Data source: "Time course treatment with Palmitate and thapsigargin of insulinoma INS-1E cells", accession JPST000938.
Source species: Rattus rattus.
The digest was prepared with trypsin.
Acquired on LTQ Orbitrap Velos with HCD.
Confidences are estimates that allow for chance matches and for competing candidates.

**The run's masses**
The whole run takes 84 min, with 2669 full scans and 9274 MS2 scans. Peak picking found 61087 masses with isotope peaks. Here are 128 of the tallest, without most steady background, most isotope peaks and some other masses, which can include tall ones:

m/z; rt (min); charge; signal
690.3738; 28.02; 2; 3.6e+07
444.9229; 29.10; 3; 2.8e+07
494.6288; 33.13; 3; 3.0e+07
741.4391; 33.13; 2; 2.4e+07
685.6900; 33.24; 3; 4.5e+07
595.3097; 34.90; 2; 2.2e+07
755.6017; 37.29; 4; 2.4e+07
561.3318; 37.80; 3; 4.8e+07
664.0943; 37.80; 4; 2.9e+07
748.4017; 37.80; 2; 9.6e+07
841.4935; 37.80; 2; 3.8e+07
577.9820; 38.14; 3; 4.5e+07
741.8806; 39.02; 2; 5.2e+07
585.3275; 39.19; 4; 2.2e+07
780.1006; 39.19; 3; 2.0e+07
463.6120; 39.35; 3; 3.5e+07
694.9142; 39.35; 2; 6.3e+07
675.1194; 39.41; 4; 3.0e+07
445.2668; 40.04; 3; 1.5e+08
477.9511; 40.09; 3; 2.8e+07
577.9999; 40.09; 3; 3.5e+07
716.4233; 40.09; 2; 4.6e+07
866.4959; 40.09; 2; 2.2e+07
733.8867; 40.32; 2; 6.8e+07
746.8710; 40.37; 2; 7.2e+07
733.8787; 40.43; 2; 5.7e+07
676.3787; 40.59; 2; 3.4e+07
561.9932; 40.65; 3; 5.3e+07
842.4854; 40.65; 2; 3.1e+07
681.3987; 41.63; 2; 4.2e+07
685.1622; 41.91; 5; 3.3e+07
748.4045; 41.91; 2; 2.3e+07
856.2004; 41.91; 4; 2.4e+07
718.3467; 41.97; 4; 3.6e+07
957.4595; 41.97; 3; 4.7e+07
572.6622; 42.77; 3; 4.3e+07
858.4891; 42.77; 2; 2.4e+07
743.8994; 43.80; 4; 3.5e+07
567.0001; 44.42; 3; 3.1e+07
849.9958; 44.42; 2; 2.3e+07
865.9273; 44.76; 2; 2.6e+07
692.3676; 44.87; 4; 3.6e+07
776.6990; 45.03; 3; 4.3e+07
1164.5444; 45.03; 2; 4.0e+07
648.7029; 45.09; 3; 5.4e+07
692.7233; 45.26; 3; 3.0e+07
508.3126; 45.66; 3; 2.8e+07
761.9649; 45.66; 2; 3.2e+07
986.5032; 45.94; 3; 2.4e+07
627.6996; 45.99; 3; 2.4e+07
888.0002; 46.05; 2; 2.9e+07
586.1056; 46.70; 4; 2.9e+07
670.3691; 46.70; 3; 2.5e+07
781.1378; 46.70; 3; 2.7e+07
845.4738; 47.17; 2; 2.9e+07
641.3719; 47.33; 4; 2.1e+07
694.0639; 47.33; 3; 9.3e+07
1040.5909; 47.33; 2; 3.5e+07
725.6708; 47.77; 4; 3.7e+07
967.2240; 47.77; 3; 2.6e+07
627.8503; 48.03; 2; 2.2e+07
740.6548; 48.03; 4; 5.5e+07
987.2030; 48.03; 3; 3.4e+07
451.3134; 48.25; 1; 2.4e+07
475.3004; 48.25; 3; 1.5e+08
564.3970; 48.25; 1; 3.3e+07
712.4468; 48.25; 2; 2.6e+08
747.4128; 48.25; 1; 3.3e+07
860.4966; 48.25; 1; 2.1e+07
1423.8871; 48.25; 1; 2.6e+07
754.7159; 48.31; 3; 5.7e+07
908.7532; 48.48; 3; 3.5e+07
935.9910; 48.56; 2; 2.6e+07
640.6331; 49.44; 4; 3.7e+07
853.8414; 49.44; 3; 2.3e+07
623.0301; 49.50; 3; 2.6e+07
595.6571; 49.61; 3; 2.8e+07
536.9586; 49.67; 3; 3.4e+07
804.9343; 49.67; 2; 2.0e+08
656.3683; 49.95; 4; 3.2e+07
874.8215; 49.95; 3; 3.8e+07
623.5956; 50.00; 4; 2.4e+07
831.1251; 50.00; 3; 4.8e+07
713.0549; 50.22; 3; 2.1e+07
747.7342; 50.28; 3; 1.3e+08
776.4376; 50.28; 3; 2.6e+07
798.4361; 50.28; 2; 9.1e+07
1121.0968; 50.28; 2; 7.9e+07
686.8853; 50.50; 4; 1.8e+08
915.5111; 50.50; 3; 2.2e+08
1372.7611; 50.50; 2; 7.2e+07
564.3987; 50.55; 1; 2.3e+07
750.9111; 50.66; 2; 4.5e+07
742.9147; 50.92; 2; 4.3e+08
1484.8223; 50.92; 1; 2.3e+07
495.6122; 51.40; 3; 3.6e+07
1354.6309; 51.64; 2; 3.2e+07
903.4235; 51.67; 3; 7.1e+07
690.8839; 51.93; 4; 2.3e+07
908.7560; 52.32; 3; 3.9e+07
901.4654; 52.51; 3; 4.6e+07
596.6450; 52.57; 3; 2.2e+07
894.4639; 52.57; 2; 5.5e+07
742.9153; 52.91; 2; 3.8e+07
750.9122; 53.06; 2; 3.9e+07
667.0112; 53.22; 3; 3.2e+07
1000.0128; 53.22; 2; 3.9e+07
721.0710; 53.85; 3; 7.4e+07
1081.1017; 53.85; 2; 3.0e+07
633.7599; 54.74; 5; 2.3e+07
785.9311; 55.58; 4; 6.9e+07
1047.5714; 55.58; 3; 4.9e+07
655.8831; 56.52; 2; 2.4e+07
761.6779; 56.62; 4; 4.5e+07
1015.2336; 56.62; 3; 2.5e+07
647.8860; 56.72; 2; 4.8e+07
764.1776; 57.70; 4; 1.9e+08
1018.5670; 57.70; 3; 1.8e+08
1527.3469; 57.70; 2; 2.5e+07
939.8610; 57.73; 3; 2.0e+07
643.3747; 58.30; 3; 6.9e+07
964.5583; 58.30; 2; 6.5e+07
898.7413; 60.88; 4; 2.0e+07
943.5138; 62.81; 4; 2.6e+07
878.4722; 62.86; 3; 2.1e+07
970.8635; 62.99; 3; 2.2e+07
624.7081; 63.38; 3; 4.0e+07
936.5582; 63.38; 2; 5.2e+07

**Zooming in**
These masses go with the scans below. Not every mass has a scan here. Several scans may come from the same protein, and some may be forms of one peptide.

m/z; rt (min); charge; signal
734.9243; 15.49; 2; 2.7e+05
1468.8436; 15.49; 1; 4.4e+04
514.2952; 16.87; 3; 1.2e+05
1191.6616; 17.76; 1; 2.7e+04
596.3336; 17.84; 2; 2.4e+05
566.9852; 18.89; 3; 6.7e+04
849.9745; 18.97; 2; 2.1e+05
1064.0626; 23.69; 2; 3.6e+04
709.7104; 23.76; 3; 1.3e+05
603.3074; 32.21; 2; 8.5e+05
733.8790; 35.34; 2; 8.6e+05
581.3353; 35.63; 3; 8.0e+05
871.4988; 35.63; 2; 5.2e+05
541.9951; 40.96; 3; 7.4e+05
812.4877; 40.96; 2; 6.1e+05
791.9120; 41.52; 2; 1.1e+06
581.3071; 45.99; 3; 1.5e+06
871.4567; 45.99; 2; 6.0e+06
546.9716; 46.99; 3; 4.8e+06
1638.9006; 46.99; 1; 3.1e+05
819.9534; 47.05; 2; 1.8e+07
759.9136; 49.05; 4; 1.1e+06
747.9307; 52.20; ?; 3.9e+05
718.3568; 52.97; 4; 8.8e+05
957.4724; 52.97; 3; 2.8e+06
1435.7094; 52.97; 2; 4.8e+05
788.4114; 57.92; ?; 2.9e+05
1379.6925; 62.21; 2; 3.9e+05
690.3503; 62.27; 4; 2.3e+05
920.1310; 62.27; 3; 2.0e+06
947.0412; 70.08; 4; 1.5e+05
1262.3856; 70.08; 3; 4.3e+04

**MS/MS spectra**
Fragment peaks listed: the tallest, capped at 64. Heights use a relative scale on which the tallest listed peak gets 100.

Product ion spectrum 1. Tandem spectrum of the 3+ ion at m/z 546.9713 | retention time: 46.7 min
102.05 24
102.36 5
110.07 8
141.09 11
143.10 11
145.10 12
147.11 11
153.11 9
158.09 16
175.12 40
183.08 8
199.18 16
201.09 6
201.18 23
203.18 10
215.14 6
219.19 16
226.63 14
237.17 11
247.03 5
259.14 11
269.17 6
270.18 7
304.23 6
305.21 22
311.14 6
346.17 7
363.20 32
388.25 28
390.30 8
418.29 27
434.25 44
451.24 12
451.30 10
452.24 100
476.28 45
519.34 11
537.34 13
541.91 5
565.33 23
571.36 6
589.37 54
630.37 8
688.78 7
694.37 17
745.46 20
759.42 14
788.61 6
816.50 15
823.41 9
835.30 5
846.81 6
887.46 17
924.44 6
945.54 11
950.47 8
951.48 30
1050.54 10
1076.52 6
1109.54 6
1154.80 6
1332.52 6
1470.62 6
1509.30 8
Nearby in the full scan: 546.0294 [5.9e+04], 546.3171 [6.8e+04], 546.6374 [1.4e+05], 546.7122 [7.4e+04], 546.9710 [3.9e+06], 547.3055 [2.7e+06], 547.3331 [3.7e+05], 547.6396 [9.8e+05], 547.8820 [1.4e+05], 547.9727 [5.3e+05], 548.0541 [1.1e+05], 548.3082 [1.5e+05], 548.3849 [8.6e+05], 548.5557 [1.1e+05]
Peptide matches:
#1 [+304.2054]-M[+15.9949]IEEAGVIISTR - 0.99
Annotation: b1+ (452.24), y5+ (589.37), y4+ (476.28), y1+ (175.12), y3+ (363.20), b6+ (951.48), immonium E (102.05), b2+ (565.33), intact tag (305.21), y7+ (745.46), b3+ (694.37), y1-NH3+ (158.09), y8+ (816.50), b4-CH4SO+ (759.42), a2+ (537.34), y2-NH3+ (259.14), y9+ (945.54), b7+ (1050.54), b4+ (823.41), b3-CH4SO+ (630.37), int(EA-H2O) (183.08), y3-NH3+ (346.17), int(GVI) (270.18), int(EA) (201.09), y5-H2O+ (571.36)

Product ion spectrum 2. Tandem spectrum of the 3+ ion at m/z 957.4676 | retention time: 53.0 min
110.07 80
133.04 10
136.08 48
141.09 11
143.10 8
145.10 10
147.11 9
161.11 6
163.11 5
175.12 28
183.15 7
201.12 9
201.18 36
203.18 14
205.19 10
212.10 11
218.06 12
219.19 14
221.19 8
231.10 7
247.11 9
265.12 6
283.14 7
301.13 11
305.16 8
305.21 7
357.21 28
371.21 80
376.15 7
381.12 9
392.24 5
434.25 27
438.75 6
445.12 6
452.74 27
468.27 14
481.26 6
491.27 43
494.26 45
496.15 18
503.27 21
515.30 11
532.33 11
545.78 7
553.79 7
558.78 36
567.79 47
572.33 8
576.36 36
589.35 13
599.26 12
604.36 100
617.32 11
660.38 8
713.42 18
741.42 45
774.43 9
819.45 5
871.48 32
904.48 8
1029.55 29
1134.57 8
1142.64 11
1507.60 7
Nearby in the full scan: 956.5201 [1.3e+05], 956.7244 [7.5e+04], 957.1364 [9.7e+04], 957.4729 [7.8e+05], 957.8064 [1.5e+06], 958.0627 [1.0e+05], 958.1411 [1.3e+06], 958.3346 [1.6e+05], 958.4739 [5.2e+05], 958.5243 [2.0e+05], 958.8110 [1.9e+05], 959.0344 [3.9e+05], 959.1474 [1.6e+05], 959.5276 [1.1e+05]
Peptide matches:
#1 [+304.2054]-EGLHYTEVC[+57.0215]GYDIASPNAGPLFR - 0.99
Annotation: b3+ (604.36), immonium H (110.07), b4++ (371.21), immonium Y (136.08), b7++ (567.79), b6-H2O++ (494.26), b4+ (741.42), b2+ (491.27), a3+ (576.36), b7-H2O++ (558.78), y8+ (871.48), y10+ (1029.55), y1+ (175.12), b1+ (434.25), b5++ (452.74), b6++ (503.27), a4+ (713.42), int(C[+57.0215]GYD) (496.15), y5+ (589.35), int(C[+57.0215]G) (218.06), y4+ (532.33), y4-NH3+ (515.30), int(HY) (301.13), y11+ (1142.64), b8++ (617.32), int(PN) (212.10), immonium C(cam) (133.04), int(C[+57.0215]GY) (381.12), y7+ (774.43), int(YT-H2O) (247.11), b7+ (1134.57), y5-NH3+ (572.33), y2-NH3+ (305.16), y6+ (660.38), b5+ (904.48), intact tag (305.21), int(PNA) (283.14), int(TE) (231.10), int(YT) (265.12)

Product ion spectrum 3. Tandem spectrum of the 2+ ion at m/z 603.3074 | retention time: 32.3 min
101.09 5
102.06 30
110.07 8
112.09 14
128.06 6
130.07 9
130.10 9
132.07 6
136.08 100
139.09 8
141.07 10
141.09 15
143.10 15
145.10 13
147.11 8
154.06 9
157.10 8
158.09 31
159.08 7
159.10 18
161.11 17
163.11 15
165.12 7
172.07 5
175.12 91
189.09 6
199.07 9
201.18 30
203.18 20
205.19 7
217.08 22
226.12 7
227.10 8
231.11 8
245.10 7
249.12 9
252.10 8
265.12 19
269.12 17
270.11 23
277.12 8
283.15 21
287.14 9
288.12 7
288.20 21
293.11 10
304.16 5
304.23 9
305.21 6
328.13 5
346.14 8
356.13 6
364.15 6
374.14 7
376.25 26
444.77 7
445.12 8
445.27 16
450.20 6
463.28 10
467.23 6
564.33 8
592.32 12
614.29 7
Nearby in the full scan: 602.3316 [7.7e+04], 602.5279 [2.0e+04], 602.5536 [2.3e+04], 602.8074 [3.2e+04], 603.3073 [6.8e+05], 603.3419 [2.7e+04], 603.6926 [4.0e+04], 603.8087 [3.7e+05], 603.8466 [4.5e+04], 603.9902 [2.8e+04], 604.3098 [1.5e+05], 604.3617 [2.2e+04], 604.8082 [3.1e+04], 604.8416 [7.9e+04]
Peptide matches:
#1 [+304.2054]-ASEFYER - 0.99
Annotation: immonium Y (136.08), y1+ (175.12), y1-NH3+ (158.09), immonium E (102.06), b1+ (376.25), b2-H2O+ (445.27), immonium R-NH3 (112.09), b3+ (592.32), b2+ (463.28), y2-NH3+ (287.14), int(SEF-H2O) (346.14), a3+ (564.33), y4+ (614.29), y3+ (467.23), y3-NH3+ (450.20), intact tag (305.21), int(SEF) (364.15), y2+ (304.16)

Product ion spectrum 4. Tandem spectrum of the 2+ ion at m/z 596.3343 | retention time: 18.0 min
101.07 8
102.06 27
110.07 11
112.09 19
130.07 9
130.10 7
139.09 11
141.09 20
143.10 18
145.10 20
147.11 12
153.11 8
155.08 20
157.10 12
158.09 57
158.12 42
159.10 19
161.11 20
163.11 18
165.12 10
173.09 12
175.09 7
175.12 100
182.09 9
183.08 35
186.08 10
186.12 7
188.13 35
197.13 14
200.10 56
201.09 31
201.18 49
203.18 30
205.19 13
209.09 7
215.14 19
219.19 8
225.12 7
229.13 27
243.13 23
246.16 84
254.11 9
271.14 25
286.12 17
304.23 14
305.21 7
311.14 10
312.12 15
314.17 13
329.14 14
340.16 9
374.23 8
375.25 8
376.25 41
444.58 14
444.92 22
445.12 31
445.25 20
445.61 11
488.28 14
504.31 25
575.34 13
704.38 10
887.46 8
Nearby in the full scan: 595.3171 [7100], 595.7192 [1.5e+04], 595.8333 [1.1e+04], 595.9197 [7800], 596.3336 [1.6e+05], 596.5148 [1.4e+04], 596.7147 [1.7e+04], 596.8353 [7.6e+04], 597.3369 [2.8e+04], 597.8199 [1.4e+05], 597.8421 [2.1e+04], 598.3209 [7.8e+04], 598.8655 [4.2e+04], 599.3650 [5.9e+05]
Peptide matches:
#1 [+304.2054]-AQAELEAR - 0.99
Annotation: y1+ (175.12), y2+ (246.16), y1-NH3+ (158.09), b1+ (376.25), immonium E (102.06), y2-NH3+ (229.13), b2+ (504.31), immonium R-NH3 (112.09), y4+ (488.28), int(QAE) (329.14), b3+ (575.34), int(AEL) (314.17), b4+ (704.38), int(QAE-H2O) (311.14), immonium Q (101.07), intact tag (305.21)

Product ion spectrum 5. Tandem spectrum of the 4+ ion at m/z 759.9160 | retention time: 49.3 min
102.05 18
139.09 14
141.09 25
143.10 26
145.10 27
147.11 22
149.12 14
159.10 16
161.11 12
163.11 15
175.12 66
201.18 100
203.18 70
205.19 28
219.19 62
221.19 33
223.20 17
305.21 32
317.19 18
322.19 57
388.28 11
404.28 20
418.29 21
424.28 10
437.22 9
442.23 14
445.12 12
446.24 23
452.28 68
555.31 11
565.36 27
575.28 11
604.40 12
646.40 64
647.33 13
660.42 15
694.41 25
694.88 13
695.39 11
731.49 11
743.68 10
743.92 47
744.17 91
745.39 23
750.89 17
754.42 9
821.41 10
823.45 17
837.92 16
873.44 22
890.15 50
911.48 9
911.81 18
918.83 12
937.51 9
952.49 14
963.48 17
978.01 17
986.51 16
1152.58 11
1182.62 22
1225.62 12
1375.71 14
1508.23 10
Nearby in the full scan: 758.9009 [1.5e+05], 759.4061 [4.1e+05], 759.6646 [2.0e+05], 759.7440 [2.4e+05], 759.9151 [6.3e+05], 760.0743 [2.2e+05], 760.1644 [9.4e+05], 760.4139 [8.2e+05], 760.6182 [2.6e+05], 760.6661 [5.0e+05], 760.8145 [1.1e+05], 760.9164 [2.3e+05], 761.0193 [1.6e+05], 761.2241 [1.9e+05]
Peptide matches:
#1 [+304.2054]-FLEEEAEK[+304.2054]M[+15.9949]K[+304.2054]QVAEEAAR - 0.99
Annotation: p-CH4SO++++ iso1 (744.17), b1+ (452.28), y1+ (175.12), p-CH4SO++++ (743.92), intact tag (305.21), b2+ (565.36), b3+ (694.41), y4+ (446.24), y7+ (745.39), y8+ (873.44), y3+ (317.19), immonium E (102.05), b4+ (823.45), y3++ (159.10), b5+ (952.49), y5+ (575.28), b7+ (1152.58), a1+ (424.28)

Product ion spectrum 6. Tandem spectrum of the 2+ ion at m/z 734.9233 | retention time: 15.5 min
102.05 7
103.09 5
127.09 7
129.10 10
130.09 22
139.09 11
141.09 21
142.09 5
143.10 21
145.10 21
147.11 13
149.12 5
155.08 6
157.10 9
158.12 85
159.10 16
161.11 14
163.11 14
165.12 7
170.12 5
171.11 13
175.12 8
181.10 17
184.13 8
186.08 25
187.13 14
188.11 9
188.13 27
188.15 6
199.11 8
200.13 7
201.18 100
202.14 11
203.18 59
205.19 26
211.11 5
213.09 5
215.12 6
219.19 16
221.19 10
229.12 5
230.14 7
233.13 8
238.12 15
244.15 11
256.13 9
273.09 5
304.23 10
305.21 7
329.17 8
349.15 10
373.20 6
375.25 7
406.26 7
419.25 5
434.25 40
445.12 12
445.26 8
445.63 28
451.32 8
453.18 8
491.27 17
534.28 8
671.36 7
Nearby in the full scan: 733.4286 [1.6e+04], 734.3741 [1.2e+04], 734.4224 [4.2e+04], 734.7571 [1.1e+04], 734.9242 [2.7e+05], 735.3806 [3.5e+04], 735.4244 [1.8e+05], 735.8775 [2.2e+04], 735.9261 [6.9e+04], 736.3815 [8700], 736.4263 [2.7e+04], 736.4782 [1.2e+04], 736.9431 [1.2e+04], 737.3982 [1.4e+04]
Peptide matches:
#1 [+304.2054]-EGPTVETK[+304.2054] - 0.90
Annotation: b1+ (434.25), b2+ (491.27), y1+ (451.32), b4-H2O+ (671.36), a1+ (406.26), intact tag (305.21), immonium E (102.05)

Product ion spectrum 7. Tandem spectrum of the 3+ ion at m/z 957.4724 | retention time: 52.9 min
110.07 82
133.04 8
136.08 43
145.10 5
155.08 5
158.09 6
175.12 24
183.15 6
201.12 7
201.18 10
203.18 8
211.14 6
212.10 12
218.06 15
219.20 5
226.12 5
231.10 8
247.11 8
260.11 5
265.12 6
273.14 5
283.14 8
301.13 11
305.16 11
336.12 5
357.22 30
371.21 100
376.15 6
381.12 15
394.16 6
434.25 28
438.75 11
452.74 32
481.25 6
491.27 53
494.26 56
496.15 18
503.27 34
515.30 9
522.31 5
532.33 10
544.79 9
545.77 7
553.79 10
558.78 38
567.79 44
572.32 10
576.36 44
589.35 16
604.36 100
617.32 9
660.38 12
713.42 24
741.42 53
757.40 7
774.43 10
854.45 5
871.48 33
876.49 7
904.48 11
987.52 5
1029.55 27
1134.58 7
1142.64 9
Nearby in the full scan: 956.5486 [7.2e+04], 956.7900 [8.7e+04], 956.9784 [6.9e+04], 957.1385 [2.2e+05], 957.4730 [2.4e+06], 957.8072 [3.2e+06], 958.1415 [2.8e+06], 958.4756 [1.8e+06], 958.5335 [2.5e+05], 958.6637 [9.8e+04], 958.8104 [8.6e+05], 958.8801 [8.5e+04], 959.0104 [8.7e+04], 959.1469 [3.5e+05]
The same precursor as scan 2 and at about the same time. The peaks in common include scan 2's y1+, y4+, y5+, y6+, y7+, y8+, y10+ and y11+.
Peptide matches:
#1 [+304.2054]-EGLHYTEVC[+57.0215]GYDIASPNAGPLFR - 0.99
Annotation: b4++ (371.21), b3+ (604.36), immonium H (110.07), b6-H2O++ (494.26), b2+ (491.27), b4+ (741.42), a3+ (576.36), b7++ (567.79), immonium Y (136.08), b7-H2O++ (558.78), b6++ (503.27), y8+ (871.48), b5++ (452.74), b1+ (434.25), y10+ (1029.55), a4+ (713.42), y1+ (175.12), int(C[+57.0215]GYD) (496.15), y5+ (589.35), int(C[+57.0215]GY) (381.12), int(C[+57.0215]G) (218.06), int(PN) (212.10), y6+ (660.38), int(HY) (301.13), y2-NH3+ (305.16), b5+ (904.48), y7+ (774.43), y5-NH3+ (572.32), y4+ (532.33), b8++ (617.32), y11+ (1142.64), y4-NH3+ (515.30), immonium C(cam) (133.04), int(YT-H2O) (247.11), int(PNA) (283.14), int(TE) (231.10), a5+ (876.49), b7+ (1134.58), y7-NH3+ (757.40), int(PL-CO) (183.15), int(YTE) (394.16), int(YT) (265.12), int(YTE-H2O) (376.15), int(PL) (211.14), y1-NH3+ (158.09), int(AGP) (226.12), b6-H2O+ (987.52), int(GP) (155.08), int(HY-CO) (273.14), y8-NH3+ (854.45), int(VC[+57.0215]) (260.11), int(GYD) (336.12)

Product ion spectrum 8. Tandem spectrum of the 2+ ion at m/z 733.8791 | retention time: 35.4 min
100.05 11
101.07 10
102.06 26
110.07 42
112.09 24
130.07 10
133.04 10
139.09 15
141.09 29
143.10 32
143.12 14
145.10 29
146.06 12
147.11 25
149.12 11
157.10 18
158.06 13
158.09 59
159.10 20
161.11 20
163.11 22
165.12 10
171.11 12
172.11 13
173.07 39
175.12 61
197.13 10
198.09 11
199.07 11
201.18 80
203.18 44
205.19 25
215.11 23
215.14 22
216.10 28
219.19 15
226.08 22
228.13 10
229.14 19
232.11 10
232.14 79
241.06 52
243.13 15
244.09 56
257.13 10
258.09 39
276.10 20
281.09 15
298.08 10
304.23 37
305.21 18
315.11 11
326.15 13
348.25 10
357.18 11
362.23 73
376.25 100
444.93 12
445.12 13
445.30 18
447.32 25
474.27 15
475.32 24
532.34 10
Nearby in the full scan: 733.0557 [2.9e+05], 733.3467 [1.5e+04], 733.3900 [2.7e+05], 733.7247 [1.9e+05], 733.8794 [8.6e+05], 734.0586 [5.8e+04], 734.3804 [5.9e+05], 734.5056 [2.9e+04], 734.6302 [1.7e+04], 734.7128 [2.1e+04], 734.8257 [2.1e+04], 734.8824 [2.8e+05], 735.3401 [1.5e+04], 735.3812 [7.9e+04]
Peptide matches: unassigned

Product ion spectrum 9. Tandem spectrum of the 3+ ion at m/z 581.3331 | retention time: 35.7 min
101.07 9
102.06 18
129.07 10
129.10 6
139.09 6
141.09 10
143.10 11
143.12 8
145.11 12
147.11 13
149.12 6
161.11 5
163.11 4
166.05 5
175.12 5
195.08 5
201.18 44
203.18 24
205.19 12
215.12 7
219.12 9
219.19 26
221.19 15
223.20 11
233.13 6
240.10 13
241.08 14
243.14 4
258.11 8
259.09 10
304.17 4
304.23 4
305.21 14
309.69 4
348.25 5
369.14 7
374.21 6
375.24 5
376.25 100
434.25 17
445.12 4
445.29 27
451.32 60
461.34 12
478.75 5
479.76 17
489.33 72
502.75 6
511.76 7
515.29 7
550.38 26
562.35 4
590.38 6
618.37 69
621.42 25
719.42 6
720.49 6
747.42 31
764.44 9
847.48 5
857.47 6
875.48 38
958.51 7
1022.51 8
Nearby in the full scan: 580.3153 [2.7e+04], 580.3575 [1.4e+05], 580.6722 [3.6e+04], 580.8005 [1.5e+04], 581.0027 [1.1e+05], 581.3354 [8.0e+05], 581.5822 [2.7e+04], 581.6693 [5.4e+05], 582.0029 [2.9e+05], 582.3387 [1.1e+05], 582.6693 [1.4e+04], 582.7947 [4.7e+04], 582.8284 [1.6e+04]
Peptide matches:
#1 [+304.2054]-AIEEQM[+15.9949]VAVK[+304.2054] - 0.99
Annotation: b1+ (376.25), b2+ (489.33), b3+ (618.37), y1+ (451.32), b5+ (875.48), b4+ (747.42), y2+ (550.38), y3+ (621.42), immonium E (102.06), intact tag (305.21), int(EE-H2O) (241.08), int(EQ-H2O) (240.10), a2+ (461.34), int(EE) (259.09), immonium Q (101.07), int(EQ) (258.11), b6+ (1022.51), b6-CH4SO+ (958.51), y4+ (720.49), a3+ (590.38), b5-H2O+ (857.47), a4+ (719.42), a1+ (348.25), a5+ (847.48), int(IE) (243.14)

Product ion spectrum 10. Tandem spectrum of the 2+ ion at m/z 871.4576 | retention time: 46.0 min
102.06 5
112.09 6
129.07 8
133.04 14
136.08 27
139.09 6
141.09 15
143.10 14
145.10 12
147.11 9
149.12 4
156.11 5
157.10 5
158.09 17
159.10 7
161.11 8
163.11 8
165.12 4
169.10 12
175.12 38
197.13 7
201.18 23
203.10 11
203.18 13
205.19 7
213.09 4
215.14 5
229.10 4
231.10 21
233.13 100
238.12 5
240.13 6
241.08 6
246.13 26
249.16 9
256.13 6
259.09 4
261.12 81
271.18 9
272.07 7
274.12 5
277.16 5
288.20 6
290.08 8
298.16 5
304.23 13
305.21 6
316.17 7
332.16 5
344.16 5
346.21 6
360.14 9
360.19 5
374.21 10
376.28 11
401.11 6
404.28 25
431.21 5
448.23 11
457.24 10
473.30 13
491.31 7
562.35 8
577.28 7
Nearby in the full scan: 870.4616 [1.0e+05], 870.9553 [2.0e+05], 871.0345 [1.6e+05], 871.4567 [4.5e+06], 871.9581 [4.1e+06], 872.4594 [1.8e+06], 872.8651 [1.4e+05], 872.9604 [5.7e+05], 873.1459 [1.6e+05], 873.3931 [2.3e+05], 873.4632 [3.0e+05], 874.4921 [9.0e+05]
Peptide matches:
#1 [+304.2054]-VSAPYITEEC[+57.0215]LR - 0.99
Annotation: y1+ (175.12), immonium Y (136.08), b1+ (404.28), y1-NH3+ (158.09), immonium C(cam) (133.04), b2-H2O+ (473.30), y3+ (448.23), a1+ (376.28), int(PYI) (374.21), int(TEE) (360.14), y2-NH3+ (271.18), b3+ (562.35), b2+ (491.31), y4+ (577.28), int(SAP) (256.13), immonium R-NH3 (112.09), y2+ (288.20), intact tag (305.21), int(APY) (332.16), y3-NH3+ (431.21), immonium E (102.06), int(SAP-H2O) (238.12)

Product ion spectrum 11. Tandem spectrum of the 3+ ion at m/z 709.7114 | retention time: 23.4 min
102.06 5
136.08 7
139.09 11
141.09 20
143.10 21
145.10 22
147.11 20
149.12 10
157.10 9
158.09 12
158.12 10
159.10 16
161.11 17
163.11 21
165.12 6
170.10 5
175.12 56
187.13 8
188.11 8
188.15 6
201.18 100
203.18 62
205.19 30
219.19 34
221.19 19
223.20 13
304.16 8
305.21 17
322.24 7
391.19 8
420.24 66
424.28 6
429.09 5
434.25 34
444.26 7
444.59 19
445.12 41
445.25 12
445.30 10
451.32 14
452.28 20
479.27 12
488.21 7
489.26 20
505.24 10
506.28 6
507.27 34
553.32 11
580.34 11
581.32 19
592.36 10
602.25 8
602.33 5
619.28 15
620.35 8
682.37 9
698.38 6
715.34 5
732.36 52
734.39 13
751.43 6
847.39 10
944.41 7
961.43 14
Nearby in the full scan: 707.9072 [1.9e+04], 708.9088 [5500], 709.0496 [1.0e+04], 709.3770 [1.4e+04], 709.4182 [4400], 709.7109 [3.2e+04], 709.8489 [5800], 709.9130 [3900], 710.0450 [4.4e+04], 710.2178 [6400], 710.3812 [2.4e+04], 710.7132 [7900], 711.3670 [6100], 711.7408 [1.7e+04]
Peptide matches:
#1 [+304.2054]-DSINK[+304.2054]NDLNNSER - 0.99
Annotation: b1+ (420.24), y1+ (175.12), y6+ (732.36), b2+ (507.27), b2-H2O+ (489.26), intact tag (305.21), y5+ (619.28), y8+ (961.43), b4+ (734.39), y1-NH3+ (158.09), a2+ (479.27), y4+ (505.24), y7+ (847.39), a3+ (592.36), y5-NH3+ (602.25), y2+ (304.16), y3+ (391.19), y4-NH3+ (488.21), y8-NH3+ (944.41), b7++ (698.38), immonium E (102.06), y6-NH3+ (715.34)

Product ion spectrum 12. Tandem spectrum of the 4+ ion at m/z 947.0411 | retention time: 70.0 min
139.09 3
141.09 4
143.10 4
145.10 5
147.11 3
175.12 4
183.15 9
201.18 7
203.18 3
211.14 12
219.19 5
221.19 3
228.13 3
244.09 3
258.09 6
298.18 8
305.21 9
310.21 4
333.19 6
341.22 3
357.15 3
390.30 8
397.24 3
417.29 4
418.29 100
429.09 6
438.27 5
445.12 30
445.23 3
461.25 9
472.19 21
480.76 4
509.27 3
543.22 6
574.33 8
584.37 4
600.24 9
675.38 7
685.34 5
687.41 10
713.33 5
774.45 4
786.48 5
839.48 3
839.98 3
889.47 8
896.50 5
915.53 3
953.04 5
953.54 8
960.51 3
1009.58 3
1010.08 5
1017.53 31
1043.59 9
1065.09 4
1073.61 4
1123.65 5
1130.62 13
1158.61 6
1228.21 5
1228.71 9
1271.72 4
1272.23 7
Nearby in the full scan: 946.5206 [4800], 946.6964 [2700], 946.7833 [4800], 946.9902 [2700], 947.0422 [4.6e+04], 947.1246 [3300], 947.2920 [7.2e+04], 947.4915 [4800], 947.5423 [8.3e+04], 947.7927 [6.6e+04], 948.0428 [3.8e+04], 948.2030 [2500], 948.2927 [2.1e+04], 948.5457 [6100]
Peptide matches:
#1 [+304.2054]-IPC[+57.0215]VDAGLISPLVQLLNSK[+304.2054]DQEVLLQTGR - 0.99
Annotation: b1+ (418.29), b7+ (1017.53), int(PC[+57.0215]VD) (472.19), b8+ (1130.62), int(PL) (211.14), y6+ (687.41), y19++ iso1 (1228.71), intact tag (305.21), y4+ (461.25), int(PL-CO) (183.15), int(PC[+57.0215]VDAG) (600.24), y9+ (1043.59), y5+ (574.33), a1+ (390.30), int(ISP) (298.18), b5+ (889.47), y14++ iso1 (953.54), b3+ (675.38), y20++ iso1 (1272.23), int(PC[+57.0215]) (258.09), y3+ (333.19), y10+ (1158.61), int(PC[+57.0215]VDA) (543.22), y13++ (896.50), y15++ iso1 (1010.08), y19++ (1228.21), int(PLVQ) (438.27), y14++ (953.04), y7+ (786.48), b4+ (774.45), int(PLV) (310.21), y16-NH3++ (1065.09), y16++ (1073.61), y20++ (1271.72), y1+ (175.12), int(SPLV) (397.24), y15++ (1009.58), int(VQ) (228.13), y12++ iso1 (839.98), int(PC[+57.0215]V) (357.15), y8+ (915.53), b6+ (960.51), int(DQ) (244.09), y12++ (839.48), int(LVQ) (341.22)

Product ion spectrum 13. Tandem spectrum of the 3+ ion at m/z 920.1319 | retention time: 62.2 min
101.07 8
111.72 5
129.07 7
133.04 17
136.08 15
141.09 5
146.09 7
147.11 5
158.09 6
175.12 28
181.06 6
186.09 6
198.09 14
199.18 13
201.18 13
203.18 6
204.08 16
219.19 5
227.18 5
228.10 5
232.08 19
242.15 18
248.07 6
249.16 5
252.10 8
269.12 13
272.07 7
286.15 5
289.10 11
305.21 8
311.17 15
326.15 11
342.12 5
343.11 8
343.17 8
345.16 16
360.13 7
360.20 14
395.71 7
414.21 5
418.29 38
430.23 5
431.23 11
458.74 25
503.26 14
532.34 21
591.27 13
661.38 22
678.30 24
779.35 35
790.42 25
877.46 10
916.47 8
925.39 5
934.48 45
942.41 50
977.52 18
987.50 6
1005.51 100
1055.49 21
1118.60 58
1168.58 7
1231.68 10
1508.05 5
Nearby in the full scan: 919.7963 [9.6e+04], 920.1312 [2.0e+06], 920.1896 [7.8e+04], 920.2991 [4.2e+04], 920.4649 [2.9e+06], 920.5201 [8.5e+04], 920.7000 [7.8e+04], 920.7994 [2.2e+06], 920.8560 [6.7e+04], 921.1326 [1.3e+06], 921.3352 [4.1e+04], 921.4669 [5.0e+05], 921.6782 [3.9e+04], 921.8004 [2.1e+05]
Peptide matches:
#1 [+304.2054]-LNEESGALLQC[+57.0215]ALLYTSC[+57.0215]AGQR - 0.99
Annotation: b7+ (1005.51), b8+ (1118.60), y8+ (942.41), b6+ (934.48), b1+ (418.29), y7+ (779.35), y1+ (175.12), b4+ (790.42), y6+ (678.30), b3+ (661.38), y9+ (1055.49), b2+ (532.34), int(C[+57.0215]A) (232.08), int(LQ) (242.15), a7+ (977.52), immonium C(cam) (133.04), int(C[+57.0215]AL) (345.16), int(C[+57.0215]A-CO) (204.08), immonium Y (136.08), y3+ (360.20), y5+ (591.27), int(LL-CO) (199.18), y4+ (431.23), int(QC[+57.0215]) (289.10), b9+ (1231.68), b5+ (877.46), immonium Q (101.07), b6-H2O+ (916.47), y3-NH3+ (343.17), intact tag (305.21), int(QC[+57.0215]A) (360.13), int(GA) (129.07), y10+ (1168.58), b7-H2O+ (987.50), y1-NH3+ (158.09), int(GQ) (186.09), int(SC[+57.0215]) (248.07), y2-NH3+ (286.15), y4-NH3+ (414.21), int(LL) (227.18), y8-NH3+ (925.39)

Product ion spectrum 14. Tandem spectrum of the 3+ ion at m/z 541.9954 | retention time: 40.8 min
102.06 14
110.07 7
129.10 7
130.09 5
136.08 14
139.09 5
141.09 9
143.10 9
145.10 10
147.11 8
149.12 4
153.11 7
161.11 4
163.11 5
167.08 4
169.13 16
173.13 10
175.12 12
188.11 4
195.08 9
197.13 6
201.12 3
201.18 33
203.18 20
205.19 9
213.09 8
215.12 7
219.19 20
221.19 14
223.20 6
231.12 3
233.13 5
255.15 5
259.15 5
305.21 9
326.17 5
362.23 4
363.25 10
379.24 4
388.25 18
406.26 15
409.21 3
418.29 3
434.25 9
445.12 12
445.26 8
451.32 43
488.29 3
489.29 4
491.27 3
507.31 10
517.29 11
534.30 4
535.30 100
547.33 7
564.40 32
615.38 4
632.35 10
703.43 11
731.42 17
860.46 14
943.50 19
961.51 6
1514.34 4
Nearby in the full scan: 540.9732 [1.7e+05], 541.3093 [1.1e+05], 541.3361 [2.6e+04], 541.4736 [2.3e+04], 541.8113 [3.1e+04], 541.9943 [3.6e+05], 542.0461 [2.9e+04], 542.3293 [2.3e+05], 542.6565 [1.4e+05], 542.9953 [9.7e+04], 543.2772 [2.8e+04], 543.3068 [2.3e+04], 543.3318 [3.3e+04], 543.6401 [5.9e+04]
Peptide matches:
#1 [+304.2054]-TEPVETVLK[+304.2054] - 0.99
Annotation: b2+ (535.30), y1+ (451.32), y2+ (564.40), b6-H2O+ (943.50), b4+ (731.42), b1+ (406.26), b5+ (860.46), immonium E (102.06), b2-H2O+ (517.29), a4+ (703.43), b3+ (632.35), a2+ (507.31), intact tag (305.21), b6+ (961.51), int(EPV) (326.17)

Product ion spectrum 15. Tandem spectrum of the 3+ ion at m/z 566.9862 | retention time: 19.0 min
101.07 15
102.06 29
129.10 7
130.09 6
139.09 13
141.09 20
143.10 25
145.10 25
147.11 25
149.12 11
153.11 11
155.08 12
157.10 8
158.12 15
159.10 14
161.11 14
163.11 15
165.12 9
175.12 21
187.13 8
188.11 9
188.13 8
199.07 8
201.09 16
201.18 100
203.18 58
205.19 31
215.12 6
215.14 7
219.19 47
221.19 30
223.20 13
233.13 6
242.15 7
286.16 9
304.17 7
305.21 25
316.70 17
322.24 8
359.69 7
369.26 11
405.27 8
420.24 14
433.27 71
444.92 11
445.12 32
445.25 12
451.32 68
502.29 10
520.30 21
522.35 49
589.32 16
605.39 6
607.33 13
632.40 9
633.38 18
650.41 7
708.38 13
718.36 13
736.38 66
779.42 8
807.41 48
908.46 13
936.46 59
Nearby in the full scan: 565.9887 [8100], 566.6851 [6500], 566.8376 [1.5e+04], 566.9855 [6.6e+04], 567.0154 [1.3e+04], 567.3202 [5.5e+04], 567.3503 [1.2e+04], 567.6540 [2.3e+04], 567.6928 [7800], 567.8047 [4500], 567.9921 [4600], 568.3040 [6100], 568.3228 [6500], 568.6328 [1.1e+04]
Peptide matches:
#1 [+304.2054]-QSSEAEIQAK[+304.2054] - 0.99
Annotation: b1+ (433.27), y1+ (451.32), b4+ (736.38), b6+ (936.46), y2+ (522.35), b5+ (807.41), immonium E (102.06), intact tag (305.21), b2+ (520.30), y3-NH3+ (633.38), b3-H2O+ (589.32), immonium Q (101.07), b3+ (607.33), b4-H2O+ (718.36), a4+ (708.38), a6+ (908.46), b2-H2O+ (502.29), y3-H2O+ (632.40), a5+ (779.42), a1+ (405.27), y3+ (650.41)

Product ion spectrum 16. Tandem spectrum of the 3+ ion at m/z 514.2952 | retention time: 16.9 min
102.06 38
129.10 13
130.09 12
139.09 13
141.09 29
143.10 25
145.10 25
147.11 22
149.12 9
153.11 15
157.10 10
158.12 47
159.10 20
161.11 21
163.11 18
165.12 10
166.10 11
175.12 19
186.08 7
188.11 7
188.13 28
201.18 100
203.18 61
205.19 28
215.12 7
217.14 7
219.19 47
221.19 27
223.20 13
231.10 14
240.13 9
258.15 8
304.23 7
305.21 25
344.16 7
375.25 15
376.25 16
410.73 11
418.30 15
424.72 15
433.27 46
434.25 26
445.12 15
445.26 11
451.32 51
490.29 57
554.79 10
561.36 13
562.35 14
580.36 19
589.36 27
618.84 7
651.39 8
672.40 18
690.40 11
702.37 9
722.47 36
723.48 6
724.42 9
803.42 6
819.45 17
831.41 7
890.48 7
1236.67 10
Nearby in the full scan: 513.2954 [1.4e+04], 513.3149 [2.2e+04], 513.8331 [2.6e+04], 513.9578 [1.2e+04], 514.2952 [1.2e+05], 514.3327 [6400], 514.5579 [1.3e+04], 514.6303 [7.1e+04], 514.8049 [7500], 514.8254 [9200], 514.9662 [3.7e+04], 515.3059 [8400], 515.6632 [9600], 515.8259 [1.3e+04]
Peptide matches:
#1 [+304.2054]-QGVTEAAEK[+304.2054] - 0.99
Annotation: b2+ (490.29), y1+ (451.32), b1+ (433.27), immonium E (102.06), b3+ (589.36), intact tag (305.21), y2+ (580.36), b4-H2O+ (672.40), b5+ (819.45), y2-H2O+ (562.35), a3+ (561.36), b4+ (690.40), int(GVT-H2O) (240.13), y3+ (651.39), int(GVT) (258.15), b6+ (890.48)

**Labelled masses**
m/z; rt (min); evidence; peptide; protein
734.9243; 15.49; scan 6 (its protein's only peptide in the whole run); [+304.2054]-EGPTVETK[+304.2054]; Uncharacterized protein KIAA1143 homolog (Q5RKH3) (rests on one peptide)
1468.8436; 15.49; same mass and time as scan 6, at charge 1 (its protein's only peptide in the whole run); [+304.2054]-EGPTVETK[+304.2054]; Uncharacterized protein KIAA1143 homolog (Q5RKH3) (rests on one peptide)
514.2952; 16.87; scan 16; [+304.2054]-QGVTEAAEK[+304.2054]; Sncb (or a close relative)
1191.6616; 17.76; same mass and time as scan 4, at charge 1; [+304.2054]-AQAELEAR; Plec
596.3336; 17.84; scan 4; [+304.2054]-AQAELEAR; Plec
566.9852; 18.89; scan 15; [+304.2054]-QSSEAEIQAK[+304.2054]; Plec
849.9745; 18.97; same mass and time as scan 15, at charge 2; [+304.2054]-QSSEAEIQAK[+304.2054]; Plec
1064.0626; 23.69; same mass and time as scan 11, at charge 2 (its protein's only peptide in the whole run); [+304.2054]-DSINK[+304.2054]NDLNNSER; Esf1 (rests on one peptide)
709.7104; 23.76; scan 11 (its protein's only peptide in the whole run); [+304.2054]-DSINK[+304.2054]NDLNNSER; Esf1 (rests on one peptide)
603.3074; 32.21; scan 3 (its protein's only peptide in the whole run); [+304.2054]-ASEFYER; Gpsm1 (rests on one peptide)
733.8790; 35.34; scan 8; unassigned; -
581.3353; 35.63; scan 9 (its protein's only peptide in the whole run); [+304.2054]-AIEEQM[+15.9949]VAVK[+304.2054]; Nat10 (rests on one peptide)
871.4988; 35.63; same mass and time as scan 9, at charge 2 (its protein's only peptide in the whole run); [+304.2054]-AIEEQM[+15.9949]VAVK[+304.2054]; Nat10 (rests on one peptide)
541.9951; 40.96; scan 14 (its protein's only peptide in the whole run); [+304.2054]-TEPVETVLK[+304.2054]; Ptgr3 (rests on one peptide)
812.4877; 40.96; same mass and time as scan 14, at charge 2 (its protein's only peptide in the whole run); [+304.2054]-TEPVETVLK[+304.2054]; Ptgr3 (rests on one peptide)
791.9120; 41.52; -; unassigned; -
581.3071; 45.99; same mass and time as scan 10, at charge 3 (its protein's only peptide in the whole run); [+304.2054]-VSAPYITEEC[+57.0215]LR; Ube3c (rests on one peptide)
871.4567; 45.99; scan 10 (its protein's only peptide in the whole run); [+304.2054]-VSAPYITEEC[+57.0215]LR; Ube3c (rests on one peptide)
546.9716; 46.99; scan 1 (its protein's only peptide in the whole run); [+304.2054]-M[+15.9949]IEEAGVIISTR; Acot7 (rests on one peptide)
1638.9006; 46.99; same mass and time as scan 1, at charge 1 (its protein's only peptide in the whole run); [+304.2054]-M[+15.9949]IEEAGVIISTR; Acot7 (rests on one peptide)
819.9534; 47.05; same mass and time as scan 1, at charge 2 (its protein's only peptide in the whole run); [+304.2054]-M[+15.9949]IEEAGVIISTR; Acot7 (rests on one peptide)
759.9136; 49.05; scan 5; [+304.2054]-FLEEEAEK[+304.2054]M[+15.9949]K[+304.2054]QVAEEAAR; Plec
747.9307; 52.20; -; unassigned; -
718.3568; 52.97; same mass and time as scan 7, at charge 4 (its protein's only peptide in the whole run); [+304.2054]-EGLHYTEVC[+57.0215]GYDIASPNAGPLFR; Tpp2 (rests on one peptide)
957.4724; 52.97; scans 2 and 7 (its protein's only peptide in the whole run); [+304.2054]-EGLHYTEVC[+57.0215]GYDIASPNAGPLFR; Tpp2 (rests on one peptide)
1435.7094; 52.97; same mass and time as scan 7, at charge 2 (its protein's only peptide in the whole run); [+304.2054]-EGLHYTEVC[+57.0215]GYDIASPNAGPLFR; Tpp2 (rests on one peptide)
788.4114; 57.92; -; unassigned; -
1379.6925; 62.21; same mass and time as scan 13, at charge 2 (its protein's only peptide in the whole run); [+304.2054]-LNEESGALLQC[+57.0215]ALLYTSC[+57.0215]AGQR; Sec24c (rests on one peptide)
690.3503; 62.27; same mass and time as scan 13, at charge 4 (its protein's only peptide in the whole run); [+304.2054]-LNEESGALLQC[+57.0215]ALLYTSC[+57.0215]AGQR; Sec24c (rests on one peptide)
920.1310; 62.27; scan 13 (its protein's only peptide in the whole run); [+304.2054]-LNEESGALLQC[+57.0215]ALLYTSC[+57.0215]AGQR; Sec24c (rests on one peptide)
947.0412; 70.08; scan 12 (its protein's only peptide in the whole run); [+304.2054]-IPC[+57.0215]VDAGLISPLVQLLNSK[+304.2054]DQEVLLQTGR; Rap1gds1 (rests on one peptide)
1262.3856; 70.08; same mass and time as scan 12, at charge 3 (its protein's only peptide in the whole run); [+304.2054]-IPC[+57.0215]VDAGLISPLVQLLNSK[+304.2054]DQEVLLQTGR; Rap1gds1 (rests on one peptide)

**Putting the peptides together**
- Scans 4, 5 and 15: 3 peptides of Plectin (Plec, P30427, Rattus norvegicus). These scans cover residues 1524-1531, 1567-1576 and 2405-2422 of its 4687 residues.